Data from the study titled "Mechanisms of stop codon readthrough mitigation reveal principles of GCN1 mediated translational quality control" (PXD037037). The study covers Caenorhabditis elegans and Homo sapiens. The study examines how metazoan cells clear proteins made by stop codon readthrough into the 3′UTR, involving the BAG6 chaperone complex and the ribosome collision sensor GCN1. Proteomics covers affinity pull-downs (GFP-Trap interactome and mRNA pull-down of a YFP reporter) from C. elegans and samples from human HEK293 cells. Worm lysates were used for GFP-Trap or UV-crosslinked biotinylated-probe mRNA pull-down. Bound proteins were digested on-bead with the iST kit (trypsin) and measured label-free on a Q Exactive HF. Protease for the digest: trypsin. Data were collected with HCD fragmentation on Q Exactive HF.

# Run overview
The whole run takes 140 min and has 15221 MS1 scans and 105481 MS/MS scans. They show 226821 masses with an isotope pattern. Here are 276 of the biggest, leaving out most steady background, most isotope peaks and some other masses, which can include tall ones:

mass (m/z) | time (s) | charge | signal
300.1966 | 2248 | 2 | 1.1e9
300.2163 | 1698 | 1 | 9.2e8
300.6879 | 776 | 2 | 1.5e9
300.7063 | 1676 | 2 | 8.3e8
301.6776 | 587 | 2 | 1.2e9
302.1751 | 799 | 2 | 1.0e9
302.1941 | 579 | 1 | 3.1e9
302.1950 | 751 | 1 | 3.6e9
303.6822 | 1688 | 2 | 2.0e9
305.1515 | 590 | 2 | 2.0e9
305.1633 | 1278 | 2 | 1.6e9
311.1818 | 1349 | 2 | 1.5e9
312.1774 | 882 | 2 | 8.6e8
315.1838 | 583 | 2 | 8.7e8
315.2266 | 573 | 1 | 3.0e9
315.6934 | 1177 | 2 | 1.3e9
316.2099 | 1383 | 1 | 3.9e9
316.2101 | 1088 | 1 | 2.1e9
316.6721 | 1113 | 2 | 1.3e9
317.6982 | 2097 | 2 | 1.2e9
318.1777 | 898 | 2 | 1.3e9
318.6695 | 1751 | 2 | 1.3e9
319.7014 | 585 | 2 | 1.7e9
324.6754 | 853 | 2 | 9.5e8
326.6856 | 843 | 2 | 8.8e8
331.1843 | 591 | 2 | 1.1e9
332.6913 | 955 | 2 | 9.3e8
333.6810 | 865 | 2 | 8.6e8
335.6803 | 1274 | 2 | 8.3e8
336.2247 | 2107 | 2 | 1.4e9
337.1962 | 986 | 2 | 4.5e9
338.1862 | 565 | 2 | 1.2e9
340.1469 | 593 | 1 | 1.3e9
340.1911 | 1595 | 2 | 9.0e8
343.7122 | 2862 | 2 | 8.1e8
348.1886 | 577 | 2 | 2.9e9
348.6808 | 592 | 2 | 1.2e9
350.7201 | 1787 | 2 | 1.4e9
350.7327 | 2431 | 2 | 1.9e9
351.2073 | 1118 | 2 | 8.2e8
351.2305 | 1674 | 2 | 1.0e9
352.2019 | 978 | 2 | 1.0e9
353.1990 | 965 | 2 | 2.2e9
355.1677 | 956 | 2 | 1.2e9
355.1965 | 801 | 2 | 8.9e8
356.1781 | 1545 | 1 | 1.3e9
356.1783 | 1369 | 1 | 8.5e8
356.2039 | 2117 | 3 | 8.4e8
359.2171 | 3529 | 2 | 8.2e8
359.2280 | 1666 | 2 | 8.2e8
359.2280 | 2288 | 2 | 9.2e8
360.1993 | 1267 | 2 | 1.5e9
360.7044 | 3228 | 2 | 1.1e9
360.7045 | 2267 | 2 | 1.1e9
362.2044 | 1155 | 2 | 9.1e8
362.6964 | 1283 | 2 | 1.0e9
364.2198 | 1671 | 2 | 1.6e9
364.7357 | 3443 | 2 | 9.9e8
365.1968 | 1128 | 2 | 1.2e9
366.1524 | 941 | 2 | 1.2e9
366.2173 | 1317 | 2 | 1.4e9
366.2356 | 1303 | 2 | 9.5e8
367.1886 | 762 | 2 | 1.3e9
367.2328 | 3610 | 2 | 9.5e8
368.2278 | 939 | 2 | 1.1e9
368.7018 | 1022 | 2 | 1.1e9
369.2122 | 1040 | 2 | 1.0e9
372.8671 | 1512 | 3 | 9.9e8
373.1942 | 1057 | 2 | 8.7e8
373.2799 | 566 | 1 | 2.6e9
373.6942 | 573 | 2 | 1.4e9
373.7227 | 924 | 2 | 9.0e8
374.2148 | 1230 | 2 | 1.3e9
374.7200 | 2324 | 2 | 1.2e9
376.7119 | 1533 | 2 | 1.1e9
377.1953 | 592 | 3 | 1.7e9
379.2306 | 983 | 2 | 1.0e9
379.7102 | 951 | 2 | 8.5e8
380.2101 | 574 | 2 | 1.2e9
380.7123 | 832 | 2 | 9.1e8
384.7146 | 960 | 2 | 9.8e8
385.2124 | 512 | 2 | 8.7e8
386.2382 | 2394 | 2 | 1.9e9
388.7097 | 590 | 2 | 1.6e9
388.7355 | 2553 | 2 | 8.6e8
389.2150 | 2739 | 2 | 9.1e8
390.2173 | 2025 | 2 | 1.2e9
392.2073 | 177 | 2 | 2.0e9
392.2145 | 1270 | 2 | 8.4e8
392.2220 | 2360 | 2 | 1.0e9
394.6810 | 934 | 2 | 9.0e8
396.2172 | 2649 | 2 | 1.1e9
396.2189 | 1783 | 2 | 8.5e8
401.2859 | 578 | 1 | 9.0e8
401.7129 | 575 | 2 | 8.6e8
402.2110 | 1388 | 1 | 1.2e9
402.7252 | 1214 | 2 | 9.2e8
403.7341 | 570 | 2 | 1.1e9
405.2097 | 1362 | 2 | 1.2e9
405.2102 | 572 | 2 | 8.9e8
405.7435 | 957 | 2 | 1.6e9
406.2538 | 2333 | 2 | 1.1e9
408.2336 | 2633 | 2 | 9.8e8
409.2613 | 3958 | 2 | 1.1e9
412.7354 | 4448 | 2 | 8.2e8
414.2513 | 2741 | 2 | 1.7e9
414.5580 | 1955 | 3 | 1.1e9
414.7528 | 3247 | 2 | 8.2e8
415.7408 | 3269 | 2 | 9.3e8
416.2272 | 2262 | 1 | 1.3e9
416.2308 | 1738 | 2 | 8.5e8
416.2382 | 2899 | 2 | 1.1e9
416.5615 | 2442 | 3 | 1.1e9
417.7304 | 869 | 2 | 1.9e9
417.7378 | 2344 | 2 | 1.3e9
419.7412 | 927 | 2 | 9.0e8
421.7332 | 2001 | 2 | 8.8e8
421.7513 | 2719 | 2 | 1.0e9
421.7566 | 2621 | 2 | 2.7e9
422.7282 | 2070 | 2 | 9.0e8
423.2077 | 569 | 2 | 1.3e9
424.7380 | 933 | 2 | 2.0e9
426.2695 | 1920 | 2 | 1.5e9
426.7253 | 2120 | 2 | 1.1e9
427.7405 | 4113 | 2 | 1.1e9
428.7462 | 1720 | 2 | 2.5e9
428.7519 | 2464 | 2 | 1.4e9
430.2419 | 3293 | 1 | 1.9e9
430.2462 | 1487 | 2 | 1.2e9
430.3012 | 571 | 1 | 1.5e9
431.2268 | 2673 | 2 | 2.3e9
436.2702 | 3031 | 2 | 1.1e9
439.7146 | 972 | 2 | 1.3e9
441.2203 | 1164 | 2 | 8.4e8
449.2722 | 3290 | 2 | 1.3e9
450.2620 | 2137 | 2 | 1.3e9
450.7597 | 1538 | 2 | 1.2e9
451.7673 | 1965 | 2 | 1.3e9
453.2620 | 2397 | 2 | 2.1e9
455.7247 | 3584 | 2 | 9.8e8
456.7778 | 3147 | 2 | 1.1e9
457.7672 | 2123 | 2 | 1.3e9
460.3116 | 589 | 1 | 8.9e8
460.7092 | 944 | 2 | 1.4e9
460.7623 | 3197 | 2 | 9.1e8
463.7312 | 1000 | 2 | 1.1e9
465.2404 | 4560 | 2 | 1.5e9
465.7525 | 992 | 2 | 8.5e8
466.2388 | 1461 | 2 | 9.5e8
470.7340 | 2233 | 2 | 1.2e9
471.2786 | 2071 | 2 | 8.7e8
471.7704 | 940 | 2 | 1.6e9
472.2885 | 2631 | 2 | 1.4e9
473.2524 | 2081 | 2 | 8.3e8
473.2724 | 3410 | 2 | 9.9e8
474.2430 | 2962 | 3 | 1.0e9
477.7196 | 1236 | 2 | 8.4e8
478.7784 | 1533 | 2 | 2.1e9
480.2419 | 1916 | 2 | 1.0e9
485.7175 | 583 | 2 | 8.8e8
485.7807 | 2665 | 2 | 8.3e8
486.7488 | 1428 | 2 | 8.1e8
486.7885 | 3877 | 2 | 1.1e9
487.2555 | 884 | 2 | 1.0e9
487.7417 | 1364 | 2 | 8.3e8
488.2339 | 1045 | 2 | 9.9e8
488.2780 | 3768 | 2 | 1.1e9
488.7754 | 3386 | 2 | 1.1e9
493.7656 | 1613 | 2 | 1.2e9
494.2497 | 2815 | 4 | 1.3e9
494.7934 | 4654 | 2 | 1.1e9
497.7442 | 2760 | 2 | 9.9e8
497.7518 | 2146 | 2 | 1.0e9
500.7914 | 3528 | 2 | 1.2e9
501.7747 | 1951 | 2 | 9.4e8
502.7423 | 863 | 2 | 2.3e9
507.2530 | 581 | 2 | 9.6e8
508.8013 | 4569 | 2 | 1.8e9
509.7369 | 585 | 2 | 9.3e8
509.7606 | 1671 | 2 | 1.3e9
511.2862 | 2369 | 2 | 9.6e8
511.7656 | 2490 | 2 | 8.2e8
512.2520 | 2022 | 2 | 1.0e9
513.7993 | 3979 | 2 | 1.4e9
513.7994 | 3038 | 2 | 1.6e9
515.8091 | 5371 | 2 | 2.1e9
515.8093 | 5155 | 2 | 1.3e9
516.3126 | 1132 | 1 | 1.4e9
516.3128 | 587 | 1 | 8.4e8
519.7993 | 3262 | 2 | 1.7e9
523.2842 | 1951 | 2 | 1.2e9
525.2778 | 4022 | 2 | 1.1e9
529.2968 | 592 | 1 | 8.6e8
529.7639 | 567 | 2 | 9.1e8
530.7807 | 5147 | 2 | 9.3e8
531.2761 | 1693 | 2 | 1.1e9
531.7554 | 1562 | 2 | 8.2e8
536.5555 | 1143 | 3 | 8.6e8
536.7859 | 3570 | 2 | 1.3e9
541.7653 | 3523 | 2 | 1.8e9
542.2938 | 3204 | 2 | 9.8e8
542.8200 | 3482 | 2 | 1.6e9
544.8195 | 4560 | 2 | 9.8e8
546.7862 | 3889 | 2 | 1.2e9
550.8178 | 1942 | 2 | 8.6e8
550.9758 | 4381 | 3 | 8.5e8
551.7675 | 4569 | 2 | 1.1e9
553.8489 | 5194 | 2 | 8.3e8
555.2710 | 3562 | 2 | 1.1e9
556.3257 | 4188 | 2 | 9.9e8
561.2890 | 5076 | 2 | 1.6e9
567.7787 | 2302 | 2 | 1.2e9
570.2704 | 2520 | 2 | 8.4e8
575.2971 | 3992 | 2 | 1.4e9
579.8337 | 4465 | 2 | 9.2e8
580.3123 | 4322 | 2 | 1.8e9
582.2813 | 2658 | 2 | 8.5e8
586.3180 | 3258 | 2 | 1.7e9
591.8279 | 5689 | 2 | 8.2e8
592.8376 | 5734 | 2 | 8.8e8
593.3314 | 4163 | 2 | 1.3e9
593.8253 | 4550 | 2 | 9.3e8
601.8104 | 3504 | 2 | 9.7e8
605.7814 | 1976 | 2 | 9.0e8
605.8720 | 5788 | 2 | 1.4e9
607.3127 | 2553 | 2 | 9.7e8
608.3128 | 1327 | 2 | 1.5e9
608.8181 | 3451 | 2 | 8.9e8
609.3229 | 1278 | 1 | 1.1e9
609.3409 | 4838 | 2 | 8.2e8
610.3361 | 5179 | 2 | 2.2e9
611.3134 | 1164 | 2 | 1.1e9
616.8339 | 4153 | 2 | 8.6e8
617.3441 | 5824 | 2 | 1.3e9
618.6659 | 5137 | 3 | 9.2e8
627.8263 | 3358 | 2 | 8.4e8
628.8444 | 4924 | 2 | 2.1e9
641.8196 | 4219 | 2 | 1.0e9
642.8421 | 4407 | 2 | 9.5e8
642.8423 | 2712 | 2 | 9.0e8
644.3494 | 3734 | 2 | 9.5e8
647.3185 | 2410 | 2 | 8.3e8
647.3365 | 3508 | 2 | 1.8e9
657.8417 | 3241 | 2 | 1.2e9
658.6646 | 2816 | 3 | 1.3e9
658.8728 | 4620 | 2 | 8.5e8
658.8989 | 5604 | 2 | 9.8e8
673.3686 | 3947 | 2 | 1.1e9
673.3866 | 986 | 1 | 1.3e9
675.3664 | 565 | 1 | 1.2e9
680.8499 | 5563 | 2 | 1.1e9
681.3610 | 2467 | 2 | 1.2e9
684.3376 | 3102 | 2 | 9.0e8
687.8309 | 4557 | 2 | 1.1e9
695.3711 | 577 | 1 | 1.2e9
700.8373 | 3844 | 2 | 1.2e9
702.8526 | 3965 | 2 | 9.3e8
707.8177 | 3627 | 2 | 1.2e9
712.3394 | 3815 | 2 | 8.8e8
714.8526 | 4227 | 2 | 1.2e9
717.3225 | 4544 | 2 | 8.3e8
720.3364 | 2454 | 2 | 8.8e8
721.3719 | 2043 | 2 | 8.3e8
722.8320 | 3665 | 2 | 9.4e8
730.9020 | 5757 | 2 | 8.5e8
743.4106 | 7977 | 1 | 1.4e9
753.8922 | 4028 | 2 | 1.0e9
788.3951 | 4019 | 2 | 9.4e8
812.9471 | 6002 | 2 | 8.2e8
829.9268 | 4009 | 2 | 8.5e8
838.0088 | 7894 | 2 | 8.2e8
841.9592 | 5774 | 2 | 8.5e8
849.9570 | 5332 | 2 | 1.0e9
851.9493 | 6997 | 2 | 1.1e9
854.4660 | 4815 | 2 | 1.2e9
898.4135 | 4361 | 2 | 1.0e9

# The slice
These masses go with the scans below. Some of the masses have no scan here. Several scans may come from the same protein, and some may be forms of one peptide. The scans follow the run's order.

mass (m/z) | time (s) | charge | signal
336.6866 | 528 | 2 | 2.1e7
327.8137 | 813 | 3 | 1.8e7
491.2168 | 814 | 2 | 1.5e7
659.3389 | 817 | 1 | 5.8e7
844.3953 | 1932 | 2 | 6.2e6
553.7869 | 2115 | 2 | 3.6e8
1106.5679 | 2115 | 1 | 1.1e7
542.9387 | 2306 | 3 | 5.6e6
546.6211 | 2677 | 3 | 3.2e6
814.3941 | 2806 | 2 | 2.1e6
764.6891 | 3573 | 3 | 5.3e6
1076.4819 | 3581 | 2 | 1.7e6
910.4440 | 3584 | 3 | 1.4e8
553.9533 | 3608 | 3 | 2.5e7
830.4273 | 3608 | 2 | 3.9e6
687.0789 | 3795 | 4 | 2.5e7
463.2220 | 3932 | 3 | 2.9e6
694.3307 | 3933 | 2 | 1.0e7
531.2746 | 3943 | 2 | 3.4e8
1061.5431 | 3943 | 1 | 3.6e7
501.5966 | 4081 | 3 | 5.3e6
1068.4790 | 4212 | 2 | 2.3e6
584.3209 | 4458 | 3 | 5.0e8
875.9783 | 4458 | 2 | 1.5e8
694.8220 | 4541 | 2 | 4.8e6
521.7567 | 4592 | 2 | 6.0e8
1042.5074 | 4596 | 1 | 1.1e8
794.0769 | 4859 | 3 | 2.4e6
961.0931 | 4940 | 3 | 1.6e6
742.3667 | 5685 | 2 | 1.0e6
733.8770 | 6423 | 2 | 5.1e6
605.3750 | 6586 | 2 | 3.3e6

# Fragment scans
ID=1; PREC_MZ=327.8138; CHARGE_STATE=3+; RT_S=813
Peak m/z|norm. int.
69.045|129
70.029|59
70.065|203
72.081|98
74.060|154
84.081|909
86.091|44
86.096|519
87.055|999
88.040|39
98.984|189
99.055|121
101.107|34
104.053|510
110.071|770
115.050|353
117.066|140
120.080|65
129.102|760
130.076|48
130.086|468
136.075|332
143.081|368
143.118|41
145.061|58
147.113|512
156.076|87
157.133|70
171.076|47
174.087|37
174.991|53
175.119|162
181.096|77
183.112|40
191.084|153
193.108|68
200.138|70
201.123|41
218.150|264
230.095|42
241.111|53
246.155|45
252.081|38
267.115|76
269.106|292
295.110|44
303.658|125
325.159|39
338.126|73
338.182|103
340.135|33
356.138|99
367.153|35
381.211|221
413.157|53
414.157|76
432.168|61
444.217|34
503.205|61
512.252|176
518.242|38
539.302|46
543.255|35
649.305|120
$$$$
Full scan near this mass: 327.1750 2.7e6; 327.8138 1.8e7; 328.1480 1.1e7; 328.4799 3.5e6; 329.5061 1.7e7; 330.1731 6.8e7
Fragment assignments: y1^2 (74.060), K-17 immonium (84.081), a2 (87.055), K immonium (101.107), M immonium (104.053), H immonium (110.071), b2 (115.050), internal GS-28 (117.066), y1-18 (129.102), y1-17 (130.086), Y immonium (136.075), internal GS (145.061), y1 (147.113), a3 (174.087), y2-18 (200.138), y2-17 (201.123), y2 (218.150), internal MH-28 (241.111), internal MY-28 (267.115), internal MH (269.106), internal MY (295.110), y5^2 (325.159), internal SMH-18 (338.126), internal SMH (356.138), y3 (381.211), internal GSMH (413.157), internal HMY (432.168), internal HMYA (503.205), y4 (512.252), y5 (649.305)
Sequence: GGSMHMYAK
Conf.: very high
Competing matches: none

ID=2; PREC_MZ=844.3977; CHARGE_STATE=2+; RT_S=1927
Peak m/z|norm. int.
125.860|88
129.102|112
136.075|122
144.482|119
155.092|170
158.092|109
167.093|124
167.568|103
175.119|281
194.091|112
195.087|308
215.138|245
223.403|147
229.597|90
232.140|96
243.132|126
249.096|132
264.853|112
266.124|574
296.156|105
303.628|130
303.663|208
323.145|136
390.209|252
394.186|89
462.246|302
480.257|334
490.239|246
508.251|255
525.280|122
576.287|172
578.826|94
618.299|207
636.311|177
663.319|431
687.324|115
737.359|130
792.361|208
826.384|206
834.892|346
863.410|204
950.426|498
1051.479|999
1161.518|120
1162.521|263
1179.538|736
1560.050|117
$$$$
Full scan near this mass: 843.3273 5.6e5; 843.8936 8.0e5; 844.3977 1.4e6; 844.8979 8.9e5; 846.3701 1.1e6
Fragment assignments: none
Sequence: not identified

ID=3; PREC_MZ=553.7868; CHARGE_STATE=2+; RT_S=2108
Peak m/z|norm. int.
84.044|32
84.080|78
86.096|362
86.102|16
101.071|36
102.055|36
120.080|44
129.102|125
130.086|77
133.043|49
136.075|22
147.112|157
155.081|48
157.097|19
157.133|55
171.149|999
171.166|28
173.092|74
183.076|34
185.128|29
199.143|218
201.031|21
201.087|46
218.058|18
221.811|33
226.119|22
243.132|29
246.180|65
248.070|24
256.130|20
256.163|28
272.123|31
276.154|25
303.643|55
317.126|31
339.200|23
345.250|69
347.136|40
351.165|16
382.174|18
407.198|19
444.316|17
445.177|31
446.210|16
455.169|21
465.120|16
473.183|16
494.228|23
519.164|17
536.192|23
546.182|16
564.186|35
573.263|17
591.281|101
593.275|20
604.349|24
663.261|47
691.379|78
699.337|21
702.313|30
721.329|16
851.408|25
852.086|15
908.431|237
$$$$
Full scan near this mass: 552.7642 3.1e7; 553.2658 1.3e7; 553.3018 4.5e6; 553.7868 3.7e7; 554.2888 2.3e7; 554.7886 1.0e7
Fragment assignments: K-17 immonium (84.080), y1-18 (129.102), y1-17 (130.086), C(cam) immonium (133.043), y1 (147.112), internal VG (157.097), a2 (171.149), b2 (199.143), internal GC(cam) (218.058), y2 (246.180), internal C(cam)S (248.070), b3 (256.163), internal VGC(cam) (317.126), y3 (345.250), internal SC(cam)V (347.136), y4 (444.316), y8-17^2 (446.210), internal GC(cam)SC(cam) (465.120), y5 (604.349), b6 (663.261), y6 (691.379), y7 (851.408), y8 (908.431)
Sequence: VVGC(cam)SC(cam)VVVK
Conf.: very high
Competing matches: none
Looks chimeric with: EAALEPSMEK, charge 2, m/z 552.76; its peaks: b2 (201.087), b3 (272.123), y2 (276.154), y3 (407.198), y4 (494.228), y5 (591.281)

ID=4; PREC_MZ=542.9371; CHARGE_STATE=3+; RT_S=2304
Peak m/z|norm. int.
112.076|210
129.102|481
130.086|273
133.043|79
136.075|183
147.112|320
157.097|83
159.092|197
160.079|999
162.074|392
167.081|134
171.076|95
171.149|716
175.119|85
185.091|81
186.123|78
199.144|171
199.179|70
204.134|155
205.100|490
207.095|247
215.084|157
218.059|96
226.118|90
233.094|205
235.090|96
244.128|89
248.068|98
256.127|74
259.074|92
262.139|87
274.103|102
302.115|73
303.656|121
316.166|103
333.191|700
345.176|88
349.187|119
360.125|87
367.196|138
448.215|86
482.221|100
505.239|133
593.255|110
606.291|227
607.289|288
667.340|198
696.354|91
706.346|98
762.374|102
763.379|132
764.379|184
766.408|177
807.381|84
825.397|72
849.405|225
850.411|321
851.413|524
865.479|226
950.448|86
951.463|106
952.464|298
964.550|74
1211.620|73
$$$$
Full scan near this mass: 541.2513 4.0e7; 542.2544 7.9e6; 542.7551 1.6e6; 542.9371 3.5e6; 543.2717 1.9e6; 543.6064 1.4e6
Relative to scan 3, the neutral mass is about 520.23 Da heavier. Recurring here: scan 3's b2 and y1. Shifted by that mass: that scan's y2 to 766.408 (y6 here), y3 to 865.479 (y7 here), y4 to 964.550 (y8 here), y6 to 1211.620 (y10 here).
Fragment assignments: y1-18 (129.102), y1-17 (130.086), C(cam) immonium (133.043), Y immonium (136.075), y1 (147.112), a2 (171.149), y2-18 (186.123), b2 (199.144), y2 (204.134), y3-18 (349.187), y3 (367.196), y4 (482.221), y5 (667.340), y13^2 (764.379), y6 (766.408), y7 (865.479), y8 (964.550), y10 (1211.620)
Sequence: VVGC(cam)SC(cam)VVVK(cam)DYGK
Conf.: moderate
Competing matches: none

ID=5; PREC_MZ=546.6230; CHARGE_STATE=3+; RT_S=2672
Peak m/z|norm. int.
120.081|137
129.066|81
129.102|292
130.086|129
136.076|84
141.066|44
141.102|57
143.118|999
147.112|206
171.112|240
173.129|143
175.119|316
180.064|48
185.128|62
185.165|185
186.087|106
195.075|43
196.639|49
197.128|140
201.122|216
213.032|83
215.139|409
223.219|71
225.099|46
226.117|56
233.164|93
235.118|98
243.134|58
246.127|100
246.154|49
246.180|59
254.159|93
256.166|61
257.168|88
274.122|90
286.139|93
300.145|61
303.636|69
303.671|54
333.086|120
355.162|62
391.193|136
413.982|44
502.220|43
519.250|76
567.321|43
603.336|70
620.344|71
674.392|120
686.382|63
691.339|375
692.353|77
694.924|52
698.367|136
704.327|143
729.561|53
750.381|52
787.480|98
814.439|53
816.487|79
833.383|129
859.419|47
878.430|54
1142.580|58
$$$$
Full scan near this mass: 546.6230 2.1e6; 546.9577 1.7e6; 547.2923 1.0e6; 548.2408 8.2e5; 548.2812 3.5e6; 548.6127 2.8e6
Fragment assignments: y1 (175.119), a2 (215.139), b2 (243.134), y3 (391.193), y4-17 (502.220), y4 (519.250), b6-18 (674.392), y12^2 (698.367), y6 (704.327), b7-18 (787.480), y7 (833.383), y10 (1142.580)
Sequence: ELPRPVLEGQQSER
Conf.: high
Competing matches: none

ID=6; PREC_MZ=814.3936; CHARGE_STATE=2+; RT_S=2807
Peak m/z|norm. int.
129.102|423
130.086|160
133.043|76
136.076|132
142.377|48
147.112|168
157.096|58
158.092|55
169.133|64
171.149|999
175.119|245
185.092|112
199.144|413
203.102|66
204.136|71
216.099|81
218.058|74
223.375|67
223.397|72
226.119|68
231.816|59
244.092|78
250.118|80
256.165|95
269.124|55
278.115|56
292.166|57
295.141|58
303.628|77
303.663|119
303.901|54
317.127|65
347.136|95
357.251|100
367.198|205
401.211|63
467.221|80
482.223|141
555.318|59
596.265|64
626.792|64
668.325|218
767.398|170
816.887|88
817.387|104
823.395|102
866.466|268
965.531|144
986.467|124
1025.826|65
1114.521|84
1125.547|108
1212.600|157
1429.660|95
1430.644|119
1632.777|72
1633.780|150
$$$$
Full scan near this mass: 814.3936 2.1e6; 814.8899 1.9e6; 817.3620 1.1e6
Against scan 3, the neutral mass is about 521.21 Da heavier. Shared peaks include scan 3's b2, b3 and y1. Shifted by that mass: that scan's y2 to 767.398 (y6 here), y3 to 866.466 (y7 here), y4 to 965.531 (y8 here), y5 to 1125.547 (y9 here), y6 to 1212.600 (y10 here).
Fragment assignments: y1-18 (129.102), y1-17 (130.086), C(cam) immonium (133.043), Y immonium (136.076), y1 (147.112), internal VG (157.096), a2 (171.149), b2 (199.144), y2 (204.136), internal GC(cam) (218.058), b3 (256.165), internal VGC(cam) (317.127), internal SC(cam)V (347.136), y3 (367.198), y4 (482.223), y5 (668.325), y6 (767.398), y7 (866.466), y8 (965.531), y9 (1125.547), y10 (1212.600), y12 (1429.660)
Sequence: VVGC(cam)SC(cam)VVVK(cm)DYGK
Conf.: moderate
Competing matches: none

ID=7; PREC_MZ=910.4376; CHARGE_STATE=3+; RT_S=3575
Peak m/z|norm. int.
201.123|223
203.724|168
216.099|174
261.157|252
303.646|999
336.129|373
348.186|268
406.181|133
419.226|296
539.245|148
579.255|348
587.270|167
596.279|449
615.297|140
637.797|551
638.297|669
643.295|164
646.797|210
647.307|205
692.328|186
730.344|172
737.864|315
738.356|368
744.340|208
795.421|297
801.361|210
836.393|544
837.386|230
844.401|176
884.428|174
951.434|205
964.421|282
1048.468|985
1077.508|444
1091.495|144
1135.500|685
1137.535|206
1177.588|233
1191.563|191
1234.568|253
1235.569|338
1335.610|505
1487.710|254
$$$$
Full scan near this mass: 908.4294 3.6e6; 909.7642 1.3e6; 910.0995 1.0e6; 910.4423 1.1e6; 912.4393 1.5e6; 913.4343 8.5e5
Fragment assignments: internal TV (201.123), b2 (216.099), y3 (261.157), b3-17 (336.129), y4 (348.186), y5 (419.226), y6 (579.255), b6-17 (643.295), y7 (692.328), b7-17 (744.340), b8-17 (801.361), y9 (836.393), y10 (951.434), b9-17 (964.421), y11 (1048.468), y12 (1135.500), b23^2 (1191.563), y13 (1234.568), y13 M+1 (1235.569), y14 (1335.610)
Sequence: TNHIGHTGYVNTVTVSPDGSLC(cam)ASGGK
Conf.: high
Competing matches: none

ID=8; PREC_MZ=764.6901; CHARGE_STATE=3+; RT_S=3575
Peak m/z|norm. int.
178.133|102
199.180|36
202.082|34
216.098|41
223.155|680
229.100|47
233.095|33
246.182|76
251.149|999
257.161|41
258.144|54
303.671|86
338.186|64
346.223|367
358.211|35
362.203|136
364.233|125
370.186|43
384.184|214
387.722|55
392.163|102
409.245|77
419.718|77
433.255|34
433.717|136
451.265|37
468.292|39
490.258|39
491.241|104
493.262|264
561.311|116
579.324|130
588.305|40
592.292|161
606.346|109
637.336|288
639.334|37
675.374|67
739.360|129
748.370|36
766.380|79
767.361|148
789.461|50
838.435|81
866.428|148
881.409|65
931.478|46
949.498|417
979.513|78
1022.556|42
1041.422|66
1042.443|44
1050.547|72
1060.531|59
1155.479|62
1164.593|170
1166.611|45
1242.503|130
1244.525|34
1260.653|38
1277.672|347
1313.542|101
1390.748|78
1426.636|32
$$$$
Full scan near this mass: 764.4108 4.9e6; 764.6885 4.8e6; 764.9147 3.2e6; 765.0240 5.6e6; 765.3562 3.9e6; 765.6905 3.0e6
Fragment assignments: y2 (246.182), b6^2 (384.184), internal PMY (392.163), y3 (409.245), b7^2 (433.717), b8^2 (490.258), y5 (637.336), y6-18 (748.370), y6 (766.380), b6 (767.361), a7 (838.435), b7 (866.428), y7 (881.409), b8 (979.513), a9 (1022.556), y8 (1041.422), b9 (1050.547), y9 (1155.479), y10 (1242.503), y11 (1313.542), y12 (1426.636)
Sequence: RQ(deam)AHLC(cam)VLASNC(cam)DEPMYVK
Conf.: low
Competing matches: none

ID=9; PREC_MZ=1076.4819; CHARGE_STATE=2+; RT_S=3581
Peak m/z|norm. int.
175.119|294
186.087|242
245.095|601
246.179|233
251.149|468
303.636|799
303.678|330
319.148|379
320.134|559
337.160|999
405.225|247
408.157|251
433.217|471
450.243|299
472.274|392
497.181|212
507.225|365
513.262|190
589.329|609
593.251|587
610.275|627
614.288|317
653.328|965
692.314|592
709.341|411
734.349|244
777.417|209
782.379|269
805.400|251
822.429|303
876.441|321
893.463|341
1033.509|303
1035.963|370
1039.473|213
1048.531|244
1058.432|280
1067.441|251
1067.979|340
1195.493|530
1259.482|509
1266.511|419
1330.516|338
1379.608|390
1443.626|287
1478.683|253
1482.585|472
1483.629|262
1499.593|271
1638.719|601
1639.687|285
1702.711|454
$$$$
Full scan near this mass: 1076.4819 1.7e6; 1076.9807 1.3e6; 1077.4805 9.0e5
Fragment assignments: internal PM(ox) (245.095), y2 (246.179), internal HL (251.149), b3-18 (319.148), b3-17 (320.134), b3 (337.160), internal PM(ox)Y (408.157), b4-17 (433.217), b4 (450.243), internal PM(ox)YV (507.225), y5-64 (589.329), b5-17 (593.251), b5 (610.275), y5 (653.328), b6-17 (692.314), b6 (709.341), y6 (782.379), b7-17 (805.400), b7 (822.429), b8-17 (876.441), b8 (893.463), precursor-17^2 (1067.979), y10-64 (1195.493), y10 (1259.482), y11 (1330.516), y12-64 (1379.608), y12 (1443.626), y13-64 (1478.683), b13-17 (1482.585), y14 (1702.711)
Sequence: QAHLC(cam)VLASN(deam)C(cam)DEPM(ox)YVK
Conf.: high
Competing matches: none

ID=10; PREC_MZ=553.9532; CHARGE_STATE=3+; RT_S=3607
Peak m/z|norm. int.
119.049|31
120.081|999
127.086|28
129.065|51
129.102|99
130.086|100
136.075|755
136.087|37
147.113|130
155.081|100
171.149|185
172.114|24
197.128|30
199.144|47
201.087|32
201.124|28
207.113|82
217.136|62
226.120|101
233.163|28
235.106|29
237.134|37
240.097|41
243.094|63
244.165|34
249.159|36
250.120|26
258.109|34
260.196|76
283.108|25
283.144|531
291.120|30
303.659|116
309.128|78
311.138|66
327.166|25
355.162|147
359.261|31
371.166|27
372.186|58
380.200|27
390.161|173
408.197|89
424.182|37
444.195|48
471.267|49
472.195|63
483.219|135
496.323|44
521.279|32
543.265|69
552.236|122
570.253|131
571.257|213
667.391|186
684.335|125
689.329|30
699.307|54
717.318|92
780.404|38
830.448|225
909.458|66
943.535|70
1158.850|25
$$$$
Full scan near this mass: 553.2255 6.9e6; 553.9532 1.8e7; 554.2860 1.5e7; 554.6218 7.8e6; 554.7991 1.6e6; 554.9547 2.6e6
Fragment assignments: F immonium (120.081), a2 (127.086), internal GA (129.065), y1-18 (129.102), y1-17 (130.086), Y immonium (136.075), y1 (147.113), b2 (155.081), internal AE (201.087), internal SF-28 (207.113), b3 (226.120), internal SF (235.106), internal HV (237.134), internal EQ-18 (240.097), internal EQ (258.109), y2 (260.196), internal GNH (309.128), a4 (327.166), b4 (355.162), y3 (359.261), internal GNHV (408.197), internal YGNH (472.195), b5 (483.219), y4 (496.323), b6-18 (552.236), b6 (570.253), y6 (667.391), a7 (689.329), b7-18 (699.307), b7 (717.318), y7 (830.448), y8 (943.535)
Sequence: PGAEQSFLYGNHVLK
Conf.: very high
Competing matches: none

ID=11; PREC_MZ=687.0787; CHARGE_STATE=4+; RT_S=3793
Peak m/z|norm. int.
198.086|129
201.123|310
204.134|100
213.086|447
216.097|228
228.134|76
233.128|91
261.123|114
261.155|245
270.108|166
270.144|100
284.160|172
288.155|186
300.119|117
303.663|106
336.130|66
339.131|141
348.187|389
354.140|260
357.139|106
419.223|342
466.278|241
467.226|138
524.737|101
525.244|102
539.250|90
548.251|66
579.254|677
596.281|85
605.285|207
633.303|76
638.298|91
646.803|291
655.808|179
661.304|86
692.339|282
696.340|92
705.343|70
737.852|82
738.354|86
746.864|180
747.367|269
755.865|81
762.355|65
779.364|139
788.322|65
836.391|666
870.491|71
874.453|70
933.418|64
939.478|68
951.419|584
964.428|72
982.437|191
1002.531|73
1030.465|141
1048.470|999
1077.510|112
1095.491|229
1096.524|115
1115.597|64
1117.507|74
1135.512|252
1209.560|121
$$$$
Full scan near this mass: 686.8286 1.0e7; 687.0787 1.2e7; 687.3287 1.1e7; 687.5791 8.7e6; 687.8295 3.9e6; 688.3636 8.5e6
Fragment assignments: b2-18 (198.086), internal TV (201.123), y2 (204.134), internal PD (213.086), b2 (216.097), y3 (261.155), internal PDG (270.108), internal TVS-18 (270.144), internal VSP (284.160), internal TVS (288.155), internal SPD (300.119), b3-17 (336.130), y4 (348.187), internal SPDG (357.139), y5 (419.223), y11^2 (524.737), y11^2 M+1 (525.244), y6 (579.254), y25^4 (633.303), y7 (692.339), y8 (779.364), y9 (836.391), y10 (951.419), y11-18 (1030.465), y11 (1048.470), b10 (1096.524), y12 (1135.512)
Sequence: TNHIGH(ox)TGYVNTVTVSPDGSLC(cam)ASGGK
Conf.: low
Competing matches: TNH(ox)IGHTGYVNTVTVSPDGSLC(cam)ASGGK (very low)
The site of the modification is ambiguous.

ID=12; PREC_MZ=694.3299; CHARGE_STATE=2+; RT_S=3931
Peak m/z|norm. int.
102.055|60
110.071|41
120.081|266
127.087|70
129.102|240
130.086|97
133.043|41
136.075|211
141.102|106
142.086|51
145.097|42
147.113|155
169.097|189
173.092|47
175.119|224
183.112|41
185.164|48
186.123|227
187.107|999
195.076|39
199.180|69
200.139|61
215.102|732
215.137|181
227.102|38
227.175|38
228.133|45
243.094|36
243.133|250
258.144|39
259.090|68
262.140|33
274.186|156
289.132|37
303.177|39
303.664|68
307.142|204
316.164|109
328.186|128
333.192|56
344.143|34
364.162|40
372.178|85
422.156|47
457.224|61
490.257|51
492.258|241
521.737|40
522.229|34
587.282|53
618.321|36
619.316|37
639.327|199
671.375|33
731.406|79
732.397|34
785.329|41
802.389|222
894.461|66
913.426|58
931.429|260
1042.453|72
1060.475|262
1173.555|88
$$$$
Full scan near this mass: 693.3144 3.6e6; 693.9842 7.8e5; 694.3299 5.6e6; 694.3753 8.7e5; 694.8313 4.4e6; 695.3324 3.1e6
Fragment assignments: E immonium (102.055), F immonium (120.081), y1-18 (129.102), y1-17 (130.086), C(cam) immonium (133.043), Y immonium (136.075), y1 (147.113), a2 (187.107), b2 (215.102), internal IE-28 (215.137), internal IE (243.133), internal EE (259.090), y2-18 (289.132), y2 (307.142), b3 (328.186), internal FK(cam) (333.192), internal IEE (372.178), internal EEY (422.156), b4 (457.224), y3 (492.258), y7-18^2 (521.737), y7-17^2 (522.229), y8^2 (587.282), y4 (639.327), y5 (802.389), y6-18 (913.426), y6 (931.429), y7-18 (1042.453), y7 (1060.475), y8 (1173.555)
Sequence: DVIEEYFK(cam)C(cam)K
Conf.: high
Competing matches: none

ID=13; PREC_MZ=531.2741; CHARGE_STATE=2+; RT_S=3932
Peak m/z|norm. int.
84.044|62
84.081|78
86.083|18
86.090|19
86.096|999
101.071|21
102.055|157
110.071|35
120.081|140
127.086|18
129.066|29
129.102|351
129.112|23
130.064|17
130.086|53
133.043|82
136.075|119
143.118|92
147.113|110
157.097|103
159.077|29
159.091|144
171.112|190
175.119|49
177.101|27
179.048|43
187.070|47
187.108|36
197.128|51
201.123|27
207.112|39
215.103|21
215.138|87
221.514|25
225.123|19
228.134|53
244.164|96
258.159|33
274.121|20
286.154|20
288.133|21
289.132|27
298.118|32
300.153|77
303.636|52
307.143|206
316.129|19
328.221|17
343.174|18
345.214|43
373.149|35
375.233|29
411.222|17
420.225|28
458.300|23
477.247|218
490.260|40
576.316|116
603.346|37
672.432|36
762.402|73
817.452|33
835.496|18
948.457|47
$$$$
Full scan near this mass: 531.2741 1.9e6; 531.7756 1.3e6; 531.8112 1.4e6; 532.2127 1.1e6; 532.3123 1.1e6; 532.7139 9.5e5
Fragment assignments: E-18 immonium (84.044), K-17 immonium (84.081), L/I immonium (86.096), E immonium (102.055), y1-18 (129.102), y1-17 (130.086), C(cam) immonium (133.043), a2 (143.118), y1 (147.113), internal VG (157.097), internal GE-28 (159.077), W immonium (159.091), b2 (171.112), internal GE (187.070), internal WV-28 (258.159), internal LC(cam) (274.121), internal WV (286.154), internal EW-28 (288.133), y2-18 (289.132), internal EW-18 (298.118), b3 (300.153), y2 (307.143), internal EW (316.129), internal WVG (343.174), internal GEW (373.149), y3 (420.225), y4 (477.247), y5 (576.316), y6 (762.402), y8 (948.457)
Sequence: LGEWVGLC(cam)K
Conf.: very high
Competing matches: none

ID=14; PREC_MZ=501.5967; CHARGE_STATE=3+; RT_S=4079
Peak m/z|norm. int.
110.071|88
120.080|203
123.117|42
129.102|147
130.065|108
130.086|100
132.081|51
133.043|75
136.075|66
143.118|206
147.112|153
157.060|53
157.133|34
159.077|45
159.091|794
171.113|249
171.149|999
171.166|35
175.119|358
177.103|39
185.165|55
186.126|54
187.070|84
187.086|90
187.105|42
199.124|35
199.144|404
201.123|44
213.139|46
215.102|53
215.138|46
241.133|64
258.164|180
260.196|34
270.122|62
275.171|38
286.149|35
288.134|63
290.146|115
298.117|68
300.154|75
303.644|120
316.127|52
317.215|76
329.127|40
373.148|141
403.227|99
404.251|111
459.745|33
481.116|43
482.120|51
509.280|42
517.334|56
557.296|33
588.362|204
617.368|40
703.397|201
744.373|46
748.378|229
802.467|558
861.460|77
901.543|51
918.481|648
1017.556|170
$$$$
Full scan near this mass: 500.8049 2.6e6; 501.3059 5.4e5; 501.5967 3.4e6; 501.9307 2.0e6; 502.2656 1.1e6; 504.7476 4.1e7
Compared with scan 13, this peptide measures about 441.23 Da heavier. Shared peaks include that scan's b2 and b3. Moved by the same mass: that scan's y2 to 748.378 (y5 here), y3 to 861.460 (y6 here), y4 to 918.481 (y7 here), y5 to 1017.556 (y8 here).
Fragment assignments: C(cam) immonium (133.043), a2 (143.118), W immonium (159.091), b2 (171.113), y1 (175.119), y2 (290.146), b3 (300.154), internal GEW (373.148), y3 (403.227), y7^2 (459.745), y8^2 (509.280), y5 (748.378), y6 (861.460), y7 (918.481), y8 (1017.556)
Sequence: LGEWVGLC(cam)K(cam)IDR
Conf.: high
Competing matches: none

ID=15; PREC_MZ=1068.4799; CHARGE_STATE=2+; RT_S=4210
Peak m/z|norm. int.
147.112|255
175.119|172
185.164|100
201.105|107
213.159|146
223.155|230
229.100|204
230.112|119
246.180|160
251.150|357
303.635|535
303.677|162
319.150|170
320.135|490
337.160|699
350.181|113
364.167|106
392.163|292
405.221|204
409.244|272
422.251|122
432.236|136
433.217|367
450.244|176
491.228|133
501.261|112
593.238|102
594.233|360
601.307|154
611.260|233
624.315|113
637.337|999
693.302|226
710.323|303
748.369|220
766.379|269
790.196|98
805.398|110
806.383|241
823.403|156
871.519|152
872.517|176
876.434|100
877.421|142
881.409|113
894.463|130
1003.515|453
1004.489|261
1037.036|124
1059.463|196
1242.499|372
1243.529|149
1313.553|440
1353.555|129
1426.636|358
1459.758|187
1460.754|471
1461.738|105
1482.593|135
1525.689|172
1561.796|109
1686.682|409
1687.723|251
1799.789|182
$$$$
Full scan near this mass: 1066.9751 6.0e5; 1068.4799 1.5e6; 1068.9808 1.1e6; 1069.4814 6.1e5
Fragment assignments: none
Sequence: unknown

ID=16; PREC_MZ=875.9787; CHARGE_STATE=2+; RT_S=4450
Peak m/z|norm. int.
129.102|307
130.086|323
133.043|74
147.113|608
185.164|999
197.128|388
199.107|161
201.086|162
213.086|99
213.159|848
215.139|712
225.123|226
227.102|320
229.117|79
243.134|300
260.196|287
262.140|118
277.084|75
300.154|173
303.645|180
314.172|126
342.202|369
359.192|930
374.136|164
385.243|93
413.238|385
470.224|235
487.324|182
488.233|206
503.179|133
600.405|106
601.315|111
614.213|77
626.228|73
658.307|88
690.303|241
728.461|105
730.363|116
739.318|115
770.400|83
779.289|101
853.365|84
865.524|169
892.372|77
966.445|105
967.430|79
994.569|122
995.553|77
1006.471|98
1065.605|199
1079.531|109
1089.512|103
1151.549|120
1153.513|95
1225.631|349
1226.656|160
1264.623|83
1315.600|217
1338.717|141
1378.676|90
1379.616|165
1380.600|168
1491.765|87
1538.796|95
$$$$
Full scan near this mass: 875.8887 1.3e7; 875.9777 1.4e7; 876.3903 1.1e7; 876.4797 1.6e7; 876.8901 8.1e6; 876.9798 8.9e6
Fragment assignments: y1-18 (129.102), y1-17 (130.086), C(cam) immonium (133.043), y1 (147.113), a2 (185.164), internal EA (201.086), b2 (213.159), internal VE (229.117), y2 (260.196), internal VEA (300.154), internal EAL (314.172), b3 (342.202), a4 (385.243), b4 (413.238), y4 (487.324), y5 (600.405), y6 (728.461), y7 (865.524), y8 (994.569), y9 (1065.605), b10 (1151.549), y10 (1225.631), b11 (1264.623), y11 (1338.717), b12 (1378.676), b13 (1491.765), y13 (1538.796)
Sequence: LVEALC(cam)AEHQINLIK
Conf.: very high
Competing matches: none

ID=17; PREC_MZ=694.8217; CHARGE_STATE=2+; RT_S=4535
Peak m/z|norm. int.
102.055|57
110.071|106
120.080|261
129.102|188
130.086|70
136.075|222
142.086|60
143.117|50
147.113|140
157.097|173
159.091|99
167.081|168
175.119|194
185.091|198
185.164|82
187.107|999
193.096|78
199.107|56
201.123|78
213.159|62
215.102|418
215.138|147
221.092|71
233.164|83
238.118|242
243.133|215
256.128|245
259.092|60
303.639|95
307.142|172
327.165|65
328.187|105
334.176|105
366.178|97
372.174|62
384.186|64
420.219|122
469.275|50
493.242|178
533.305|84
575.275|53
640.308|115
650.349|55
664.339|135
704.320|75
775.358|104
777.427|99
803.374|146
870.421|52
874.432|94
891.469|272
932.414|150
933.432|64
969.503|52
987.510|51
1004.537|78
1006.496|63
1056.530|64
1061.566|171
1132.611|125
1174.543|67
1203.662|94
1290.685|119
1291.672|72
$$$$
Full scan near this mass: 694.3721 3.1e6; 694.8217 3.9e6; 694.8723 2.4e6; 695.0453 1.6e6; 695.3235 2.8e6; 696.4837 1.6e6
Against scan 12, the neutral mass is about 0.98 Da heavier. Shared peaks include scan 12's b2, b3, y1 and y2. Shifted by that mass: scan 12's y3 to 493.242, y4 to 640.308, y5 to 803.374, y6 to 932.414, y8 to 1174.543.
Fragment assignments: E immonium (102.055), F immonium (120.080), y1-18 (129.102), y1-17 (130.086), Y immonium (136.075), y1 (147.113), a2 (187.107), b2 (215.102), y2 (307.142), b3 (328.187), internal IEE (372.174), y3 (493.242), y4 (640.308), y5 (803.374), y6 (932.414), y8 (1174.543)
Sequence: DVIEEYFK(cm)C(cam)K
Conf.: moderate
Competing matches: none

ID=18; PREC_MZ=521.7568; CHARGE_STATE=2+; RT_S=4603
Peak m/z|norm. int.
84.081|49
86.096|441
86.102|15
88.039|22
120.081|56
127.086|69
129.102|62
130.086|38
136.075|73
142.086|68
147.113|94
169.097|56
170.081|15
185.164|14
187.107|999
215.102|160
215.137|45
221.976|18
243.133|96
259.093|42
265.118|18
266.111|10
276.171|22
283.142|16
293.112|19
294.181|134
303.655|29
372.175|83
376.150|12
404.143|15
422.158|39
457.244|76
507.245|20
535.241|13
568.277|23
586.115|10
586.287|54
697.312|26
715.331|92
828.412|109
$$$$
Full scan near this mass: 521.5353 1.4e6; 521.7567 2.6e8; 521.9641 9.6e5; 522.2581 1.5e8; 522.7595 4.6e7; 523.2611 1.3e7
Compared with scan 12, the neutral mass is about 345.15 Da lighter. Shared peaks include scan 12's b2 and y1. Moved by the same mass: scan 12's y4 to 294.181 (y2 here), y5 to 457.244 (y3 here), y6 to 586.287 (y4 here), y7 to 715.331 (y5 here), y8 to 828.412 (y6 here).
Fragment assignments: K-17 immonium (84.081), L/I immonium (86.096), a1 (88.039), F immonium (120.081), y1-18 (129.102), y1-17 (130.086), Y immonium (136.075), y1 (147.113), a2 (187.107), b2 (215.102), internal IE-28 (215.137), internal IE (243.133), internal EE (259.093), internal EY-28 (265.118), y2-18 (276.171), internal EY (293.112), y2 (294.181), internal IEE (372.175), internal EEY-18 (404.143), internal EEY (422.158), y3 (457.244), internal IEEY (535.241), y4-18 (568.277), y4 (586.287), y5-18 (697.312), y5 (715.331), y6 (828.412)
Sequence: DVIEEYFK
Conf.: very high
Competing matches: none

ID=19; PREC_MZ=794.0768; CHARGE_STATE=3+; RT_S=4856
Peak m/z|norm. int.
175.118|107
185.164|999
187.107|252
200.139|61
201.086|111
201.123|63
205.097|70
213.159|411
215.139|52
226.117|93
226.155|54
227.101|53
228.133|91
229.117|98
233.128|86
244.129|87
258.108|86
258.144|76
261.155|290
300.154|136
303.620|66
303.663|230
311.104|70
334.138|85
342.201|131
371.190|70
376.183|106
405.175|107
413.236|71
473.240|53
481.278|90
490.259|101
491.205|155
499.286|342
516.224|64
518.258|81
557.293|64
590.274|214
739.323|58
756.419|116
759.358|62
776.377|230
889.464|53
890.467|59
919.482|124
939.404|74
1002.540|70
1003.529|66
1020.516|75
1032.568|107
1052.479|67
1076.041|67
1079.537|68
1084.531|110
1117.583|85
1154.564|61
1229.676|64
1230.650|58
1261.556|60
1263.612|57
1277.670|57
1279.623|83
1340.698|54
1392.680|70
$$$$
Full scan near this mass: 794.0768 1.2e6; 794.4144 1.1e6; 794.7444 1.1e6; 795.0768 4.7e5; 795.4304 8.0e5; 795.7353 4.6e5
Compared with scan 16, this peptide measures about 629.27 Da heavier. Recurring here: that scan's b2, b3 and b4. Moved by the same mass: that scan's y1 to 776.377 (y6 here), y2 to 889.464 (y7 here), y5 to 1229.676 (y10 here).
Fragment assignments: a2 (185.164), internal IN-28 (200.139), internal EA (201.086), internal VE-28 (201.123), b2 (213.159), internal IN (228.133), internal VE (229.117), y2-17 (244.129), y2 (261.155), internal VEA (300.154), b3 (342.201), y3 (376.183), b4 (413.236), y4 (491.205), y5 (590.274), y6-17 (759.358), y6 (776.377), y7 (889.464), y7 M+1 (890.467), y8 (1002.540), y18^2 (1084.531), y10 (1229.676), y11-17 (1340.698)
Sequence: LVEALC(cam)AEHQINLIK(cm)VDDNK
Conf.: moderate
Competing matches: none

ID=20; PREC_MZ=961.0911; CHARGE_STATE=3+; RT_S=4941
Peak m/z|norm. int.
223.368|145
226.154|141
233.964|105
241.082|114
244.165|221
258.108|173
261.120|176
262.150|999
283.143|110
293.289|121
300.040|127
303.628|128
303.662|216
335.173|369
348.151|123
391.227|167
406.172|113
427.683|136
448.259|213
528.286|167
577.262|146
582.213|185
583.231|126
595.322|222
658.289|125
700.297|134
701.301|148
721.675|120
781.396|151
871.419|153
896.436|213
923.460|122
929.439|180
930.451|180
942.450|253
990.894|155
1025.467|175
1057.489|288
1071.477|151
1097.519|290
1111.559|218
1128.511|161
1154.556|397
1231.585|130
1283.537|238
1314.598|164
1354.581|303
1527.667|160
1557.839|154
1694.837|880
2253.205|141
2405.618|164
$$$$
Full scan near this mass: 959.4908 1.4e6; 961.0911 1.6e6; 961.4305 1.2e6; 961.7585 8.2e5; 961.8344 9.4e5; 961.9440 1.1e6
Fragment assignments: internal ADA (258.108), y3 (335.173), y4 (448.259), b4 (528.286), y5 (595.322), y7 (781.396), b7 (871.419), b8 (942.450), y9 (1025.467), b9 (1057.489), b10 (1128.511), y11 (1283.537), b12 (1314.598), y12 (1354.581), b15 (1527.667)
Sequence: LREEEVDADAADAAAAEEEDGEFLGMK
Conf.: very high
Competing matches: none

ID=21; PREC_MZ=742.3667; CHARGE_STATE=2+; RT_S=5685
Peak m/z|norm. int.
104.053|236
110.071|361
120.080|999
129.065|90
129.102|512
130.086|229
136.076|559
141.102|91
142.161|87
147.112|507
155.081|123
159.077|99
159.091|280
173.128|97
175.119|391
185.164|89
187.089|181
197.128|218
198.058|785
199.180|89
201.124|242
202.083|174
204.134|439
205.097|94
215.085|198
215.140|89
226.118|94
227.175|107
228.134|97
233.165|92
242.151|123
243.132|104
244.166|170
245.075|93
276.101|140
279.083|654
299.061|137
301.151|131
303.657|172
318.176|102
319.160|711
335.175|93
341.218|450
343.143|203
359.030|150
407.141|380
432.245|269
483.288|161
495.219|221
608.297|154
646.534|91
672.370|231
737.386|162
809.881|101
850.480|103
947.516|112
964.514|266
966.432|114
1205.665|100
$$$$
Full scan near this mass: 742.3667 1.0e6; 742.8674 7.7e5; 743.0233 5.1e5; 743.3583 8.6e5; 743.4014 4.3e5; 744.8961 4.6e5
Fragment assignments: M immonium (104.053), F immonium (120.080), y1-18 (129.102), y1-17 (130.086), y1 (147.112), y2 (204.134), b2-64 (215.085), b2 (279.083), y3-18 (301.151), y3 (319.160), internal INL (341.218), b3-64 (343.143), b3 (407.141), y4 (432.245), y7 (737.386), y8 (850.480), y9 (964.514), y11 (1205.665)
Sequence: M(ox)MQINLTGFLN(deam)GK
Conf.: moderate
Competing matches: MM(ox)QINLTGFLN(deam)GK (very low)
The site of the modification is ambiguous.

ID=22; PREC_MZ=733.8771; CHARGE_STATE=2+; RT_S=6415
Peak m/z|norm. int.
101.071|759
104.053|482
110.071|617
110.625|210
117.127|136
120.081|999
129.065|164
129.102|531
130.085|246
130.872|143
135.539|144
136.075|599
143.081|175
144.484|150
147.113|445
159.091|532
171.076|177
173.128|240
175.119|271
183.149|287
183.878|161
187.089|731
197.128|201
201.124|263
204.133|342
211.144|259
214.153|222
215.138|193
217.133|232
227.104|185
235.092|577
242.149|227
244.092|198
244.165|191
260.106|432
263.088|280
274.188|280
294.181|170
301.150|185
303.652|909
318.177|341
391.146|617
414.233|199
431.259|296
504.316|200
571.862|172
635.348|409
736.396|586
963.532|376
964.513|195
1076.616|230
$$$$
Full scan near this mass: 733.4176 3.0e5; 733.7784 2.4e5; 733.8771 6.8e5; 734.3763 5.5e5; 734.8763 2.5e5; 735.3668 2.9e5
Fragment assignments: Q immonium (101.071), M immonium (104.053), F immonium (120.081), y1-18 (129.102), y1-17 (130.085), y1 (147.113), y2 (204.133), a2 (235.092), b2 (263.088), y3-17 (301.150), y3 (318.177), b3 (391.146), y4-17 (414.233), y4 (431.259), y6 (635.348), y7 (736.396), y9 (963.532), y10 (1076.616)
Sequence: MMQINLTGFLNGK
Conf.: very high
Competing matches: none

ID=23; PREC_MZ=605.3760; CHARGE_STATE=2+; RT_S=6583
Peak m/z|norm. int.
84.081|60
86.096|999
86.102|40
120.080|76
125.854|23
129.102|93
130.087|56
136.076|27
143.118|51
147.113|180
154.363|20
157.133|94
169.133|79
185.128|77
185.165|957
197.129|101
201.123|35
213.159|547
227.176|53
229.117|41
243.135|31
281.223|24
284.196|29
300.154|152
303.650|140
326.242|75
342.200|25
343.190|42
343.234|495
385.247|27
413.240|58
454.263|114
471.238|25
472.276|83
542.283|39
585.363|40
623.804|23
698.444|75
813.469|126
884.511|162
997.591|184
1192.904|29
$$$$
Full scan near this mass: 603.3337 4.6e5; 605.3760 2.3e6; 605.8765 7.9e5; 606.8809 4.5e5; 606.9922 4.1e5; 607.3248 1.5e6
Fragment assignments: K-17 immonium (84.081), L/I immonium (86.096), y1-18 (129.102), y1-17 (130.087), y1 (147.113), internal LA-28 (157.133), internal PV-28 (169.133), internal LA (185.128), a2 (185.165), internal PV (197.129), internal DL-28 (201.123), b2 (213.159), internal LL (227.176), internal DL (229.117), internal LE (243.135), internal VLA (284.196), internal LAD (300.154), b3 (326.242), internal DLL (342.200), y3 (343.234), internal LADL (413.240), y4-18 (454.263), y4 (472.276), y5 (585.363), y6 (698.444), y7 (813.469), y8 (884.511), y9 (997.591)
Sequence: LVLADLLEPVK
Conf.: very high
Competing matches: none

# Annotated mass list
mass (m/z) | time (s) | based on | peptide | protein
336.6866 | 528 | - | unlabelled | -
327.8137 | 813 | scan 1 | GGSMHMYAK | PDHA1
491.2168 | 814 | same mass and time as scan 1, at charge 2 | GGSMHMYAK | PDHA1
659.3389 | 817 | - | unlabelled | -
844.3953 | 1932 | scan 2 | unlabelled | -
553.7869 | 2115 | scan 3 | VVGC(cam)SC(cam)VVVK | RPS12
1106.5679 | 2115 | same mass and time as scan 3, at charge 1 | VVGC(cam)SC(cam)VVVK | RPS12
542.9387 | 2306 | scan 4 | VVGC(cam)SC(cam)VVVK(cam)DYGK (uncertain) | RPS12, if the peptide is right
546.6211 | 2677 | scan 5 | ELPRPVLEGQQSER | UTP14A (or a close relative)
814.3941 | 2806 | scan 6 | VVGC(cam)SC(cam)VVVK(cm)DYGK (uncertain) | RPS12, if the peptide is right
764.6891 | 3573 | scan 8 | RQ(deam)AHLC(cam)VLASNC(cam)DEPMYVK (only a guess) | RPS12, if the peptide is right
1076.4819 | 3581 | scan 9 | QAHLC(cam)VLASN(deam)C(cam)DEPM(ox)YVK | RPS12
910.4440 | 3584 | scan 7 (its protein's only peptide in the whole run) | TNHIGHTGYVNTVTVSPDGSLC(cam)ASGGK | rack-1 (rests on one peptide)
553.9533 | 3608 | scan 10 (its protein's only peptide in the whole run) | PGAEQSFLYGNHVLK | NIP7 (rests on one peptide)
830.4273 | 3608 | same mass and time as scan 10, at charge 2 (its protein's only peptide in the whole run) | PGAEQSFLYGNHVLK | NIP7 (rests on one peptide)
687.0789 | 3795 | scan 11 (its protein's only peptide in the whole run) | TNHIGH(ox)TGYVNTVTVSPDGSLC(cam)ASGGK (only a guess) | rack-1, if the peptide is right (rests on one peptide)
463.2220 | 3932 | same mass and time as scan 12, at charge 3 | DVIEEYFK(cam)C(cam)K | RPS12
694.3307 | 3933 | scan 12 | DVIEEYFK(cam)C(cam)K | RPS12
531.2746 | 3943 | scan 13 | LGEWVGLC(cam)K | RPS12
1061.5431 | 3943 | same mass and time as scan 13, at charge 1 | LGEWVGLC(cam)K | RPS12
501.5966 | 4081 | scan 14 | LGEWVGLC(cam)K(cam)IDR | RPS12
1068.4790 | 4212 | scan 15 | unlabelled | -
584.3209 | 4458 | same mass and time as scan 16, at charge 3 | LVEALC(cam)AEHQINLIK | RPS12
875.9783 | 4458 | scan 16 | LVEALC(cam)AEHQINLIK | RPS12
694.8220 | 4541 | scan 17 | DVIEEYFK(cm)C(cam)K (uncertain) | RPS12, if the peptide is right
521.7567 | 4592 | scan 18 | DVIEEYFK | RPS12
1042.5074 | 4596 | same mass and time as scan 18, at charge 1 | DVIEEYFK | RPS12
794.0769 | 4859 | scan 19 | LVEALC(cam)AEHQINLIK(cm)VDDNK (uncertain) | RPS12, if the peptide is right
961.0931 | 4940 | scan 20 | LREEEVDADAADAAAAEEEDGEFLGMK | YIPF3
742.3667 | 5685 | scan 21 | M(ox)MQINLTGFLN(deam)GK (site uncertain) | SRRM1
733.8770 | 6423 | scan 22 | MMQINLTGFLNGK | SRRM1
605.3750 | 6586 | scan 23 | LVLADLLEPVK | UTP14A

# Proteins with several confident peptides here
- Scans 3, 9, 12, 13, 14, 16 and 18: 7 peptides of Small ribosomal subunit protein eS12 (RPS12, P25398, Homo sapiens). These scans cover residues 46-78, 85-96, 103-112 and 122-131 of its 132 residues. Scans 4, 6, 8, 17 and 19 may belong here too.
- Scans 5 and 23: 2 peptides of U3 small nucleolar RNA-associated protein 14 homolog A (UTP14A, Q9BVJ6, Homo sapiens). These scans cover residues 85-95 and 527-540 of its 771 residues. 1 of the peptides could also come from a close relative.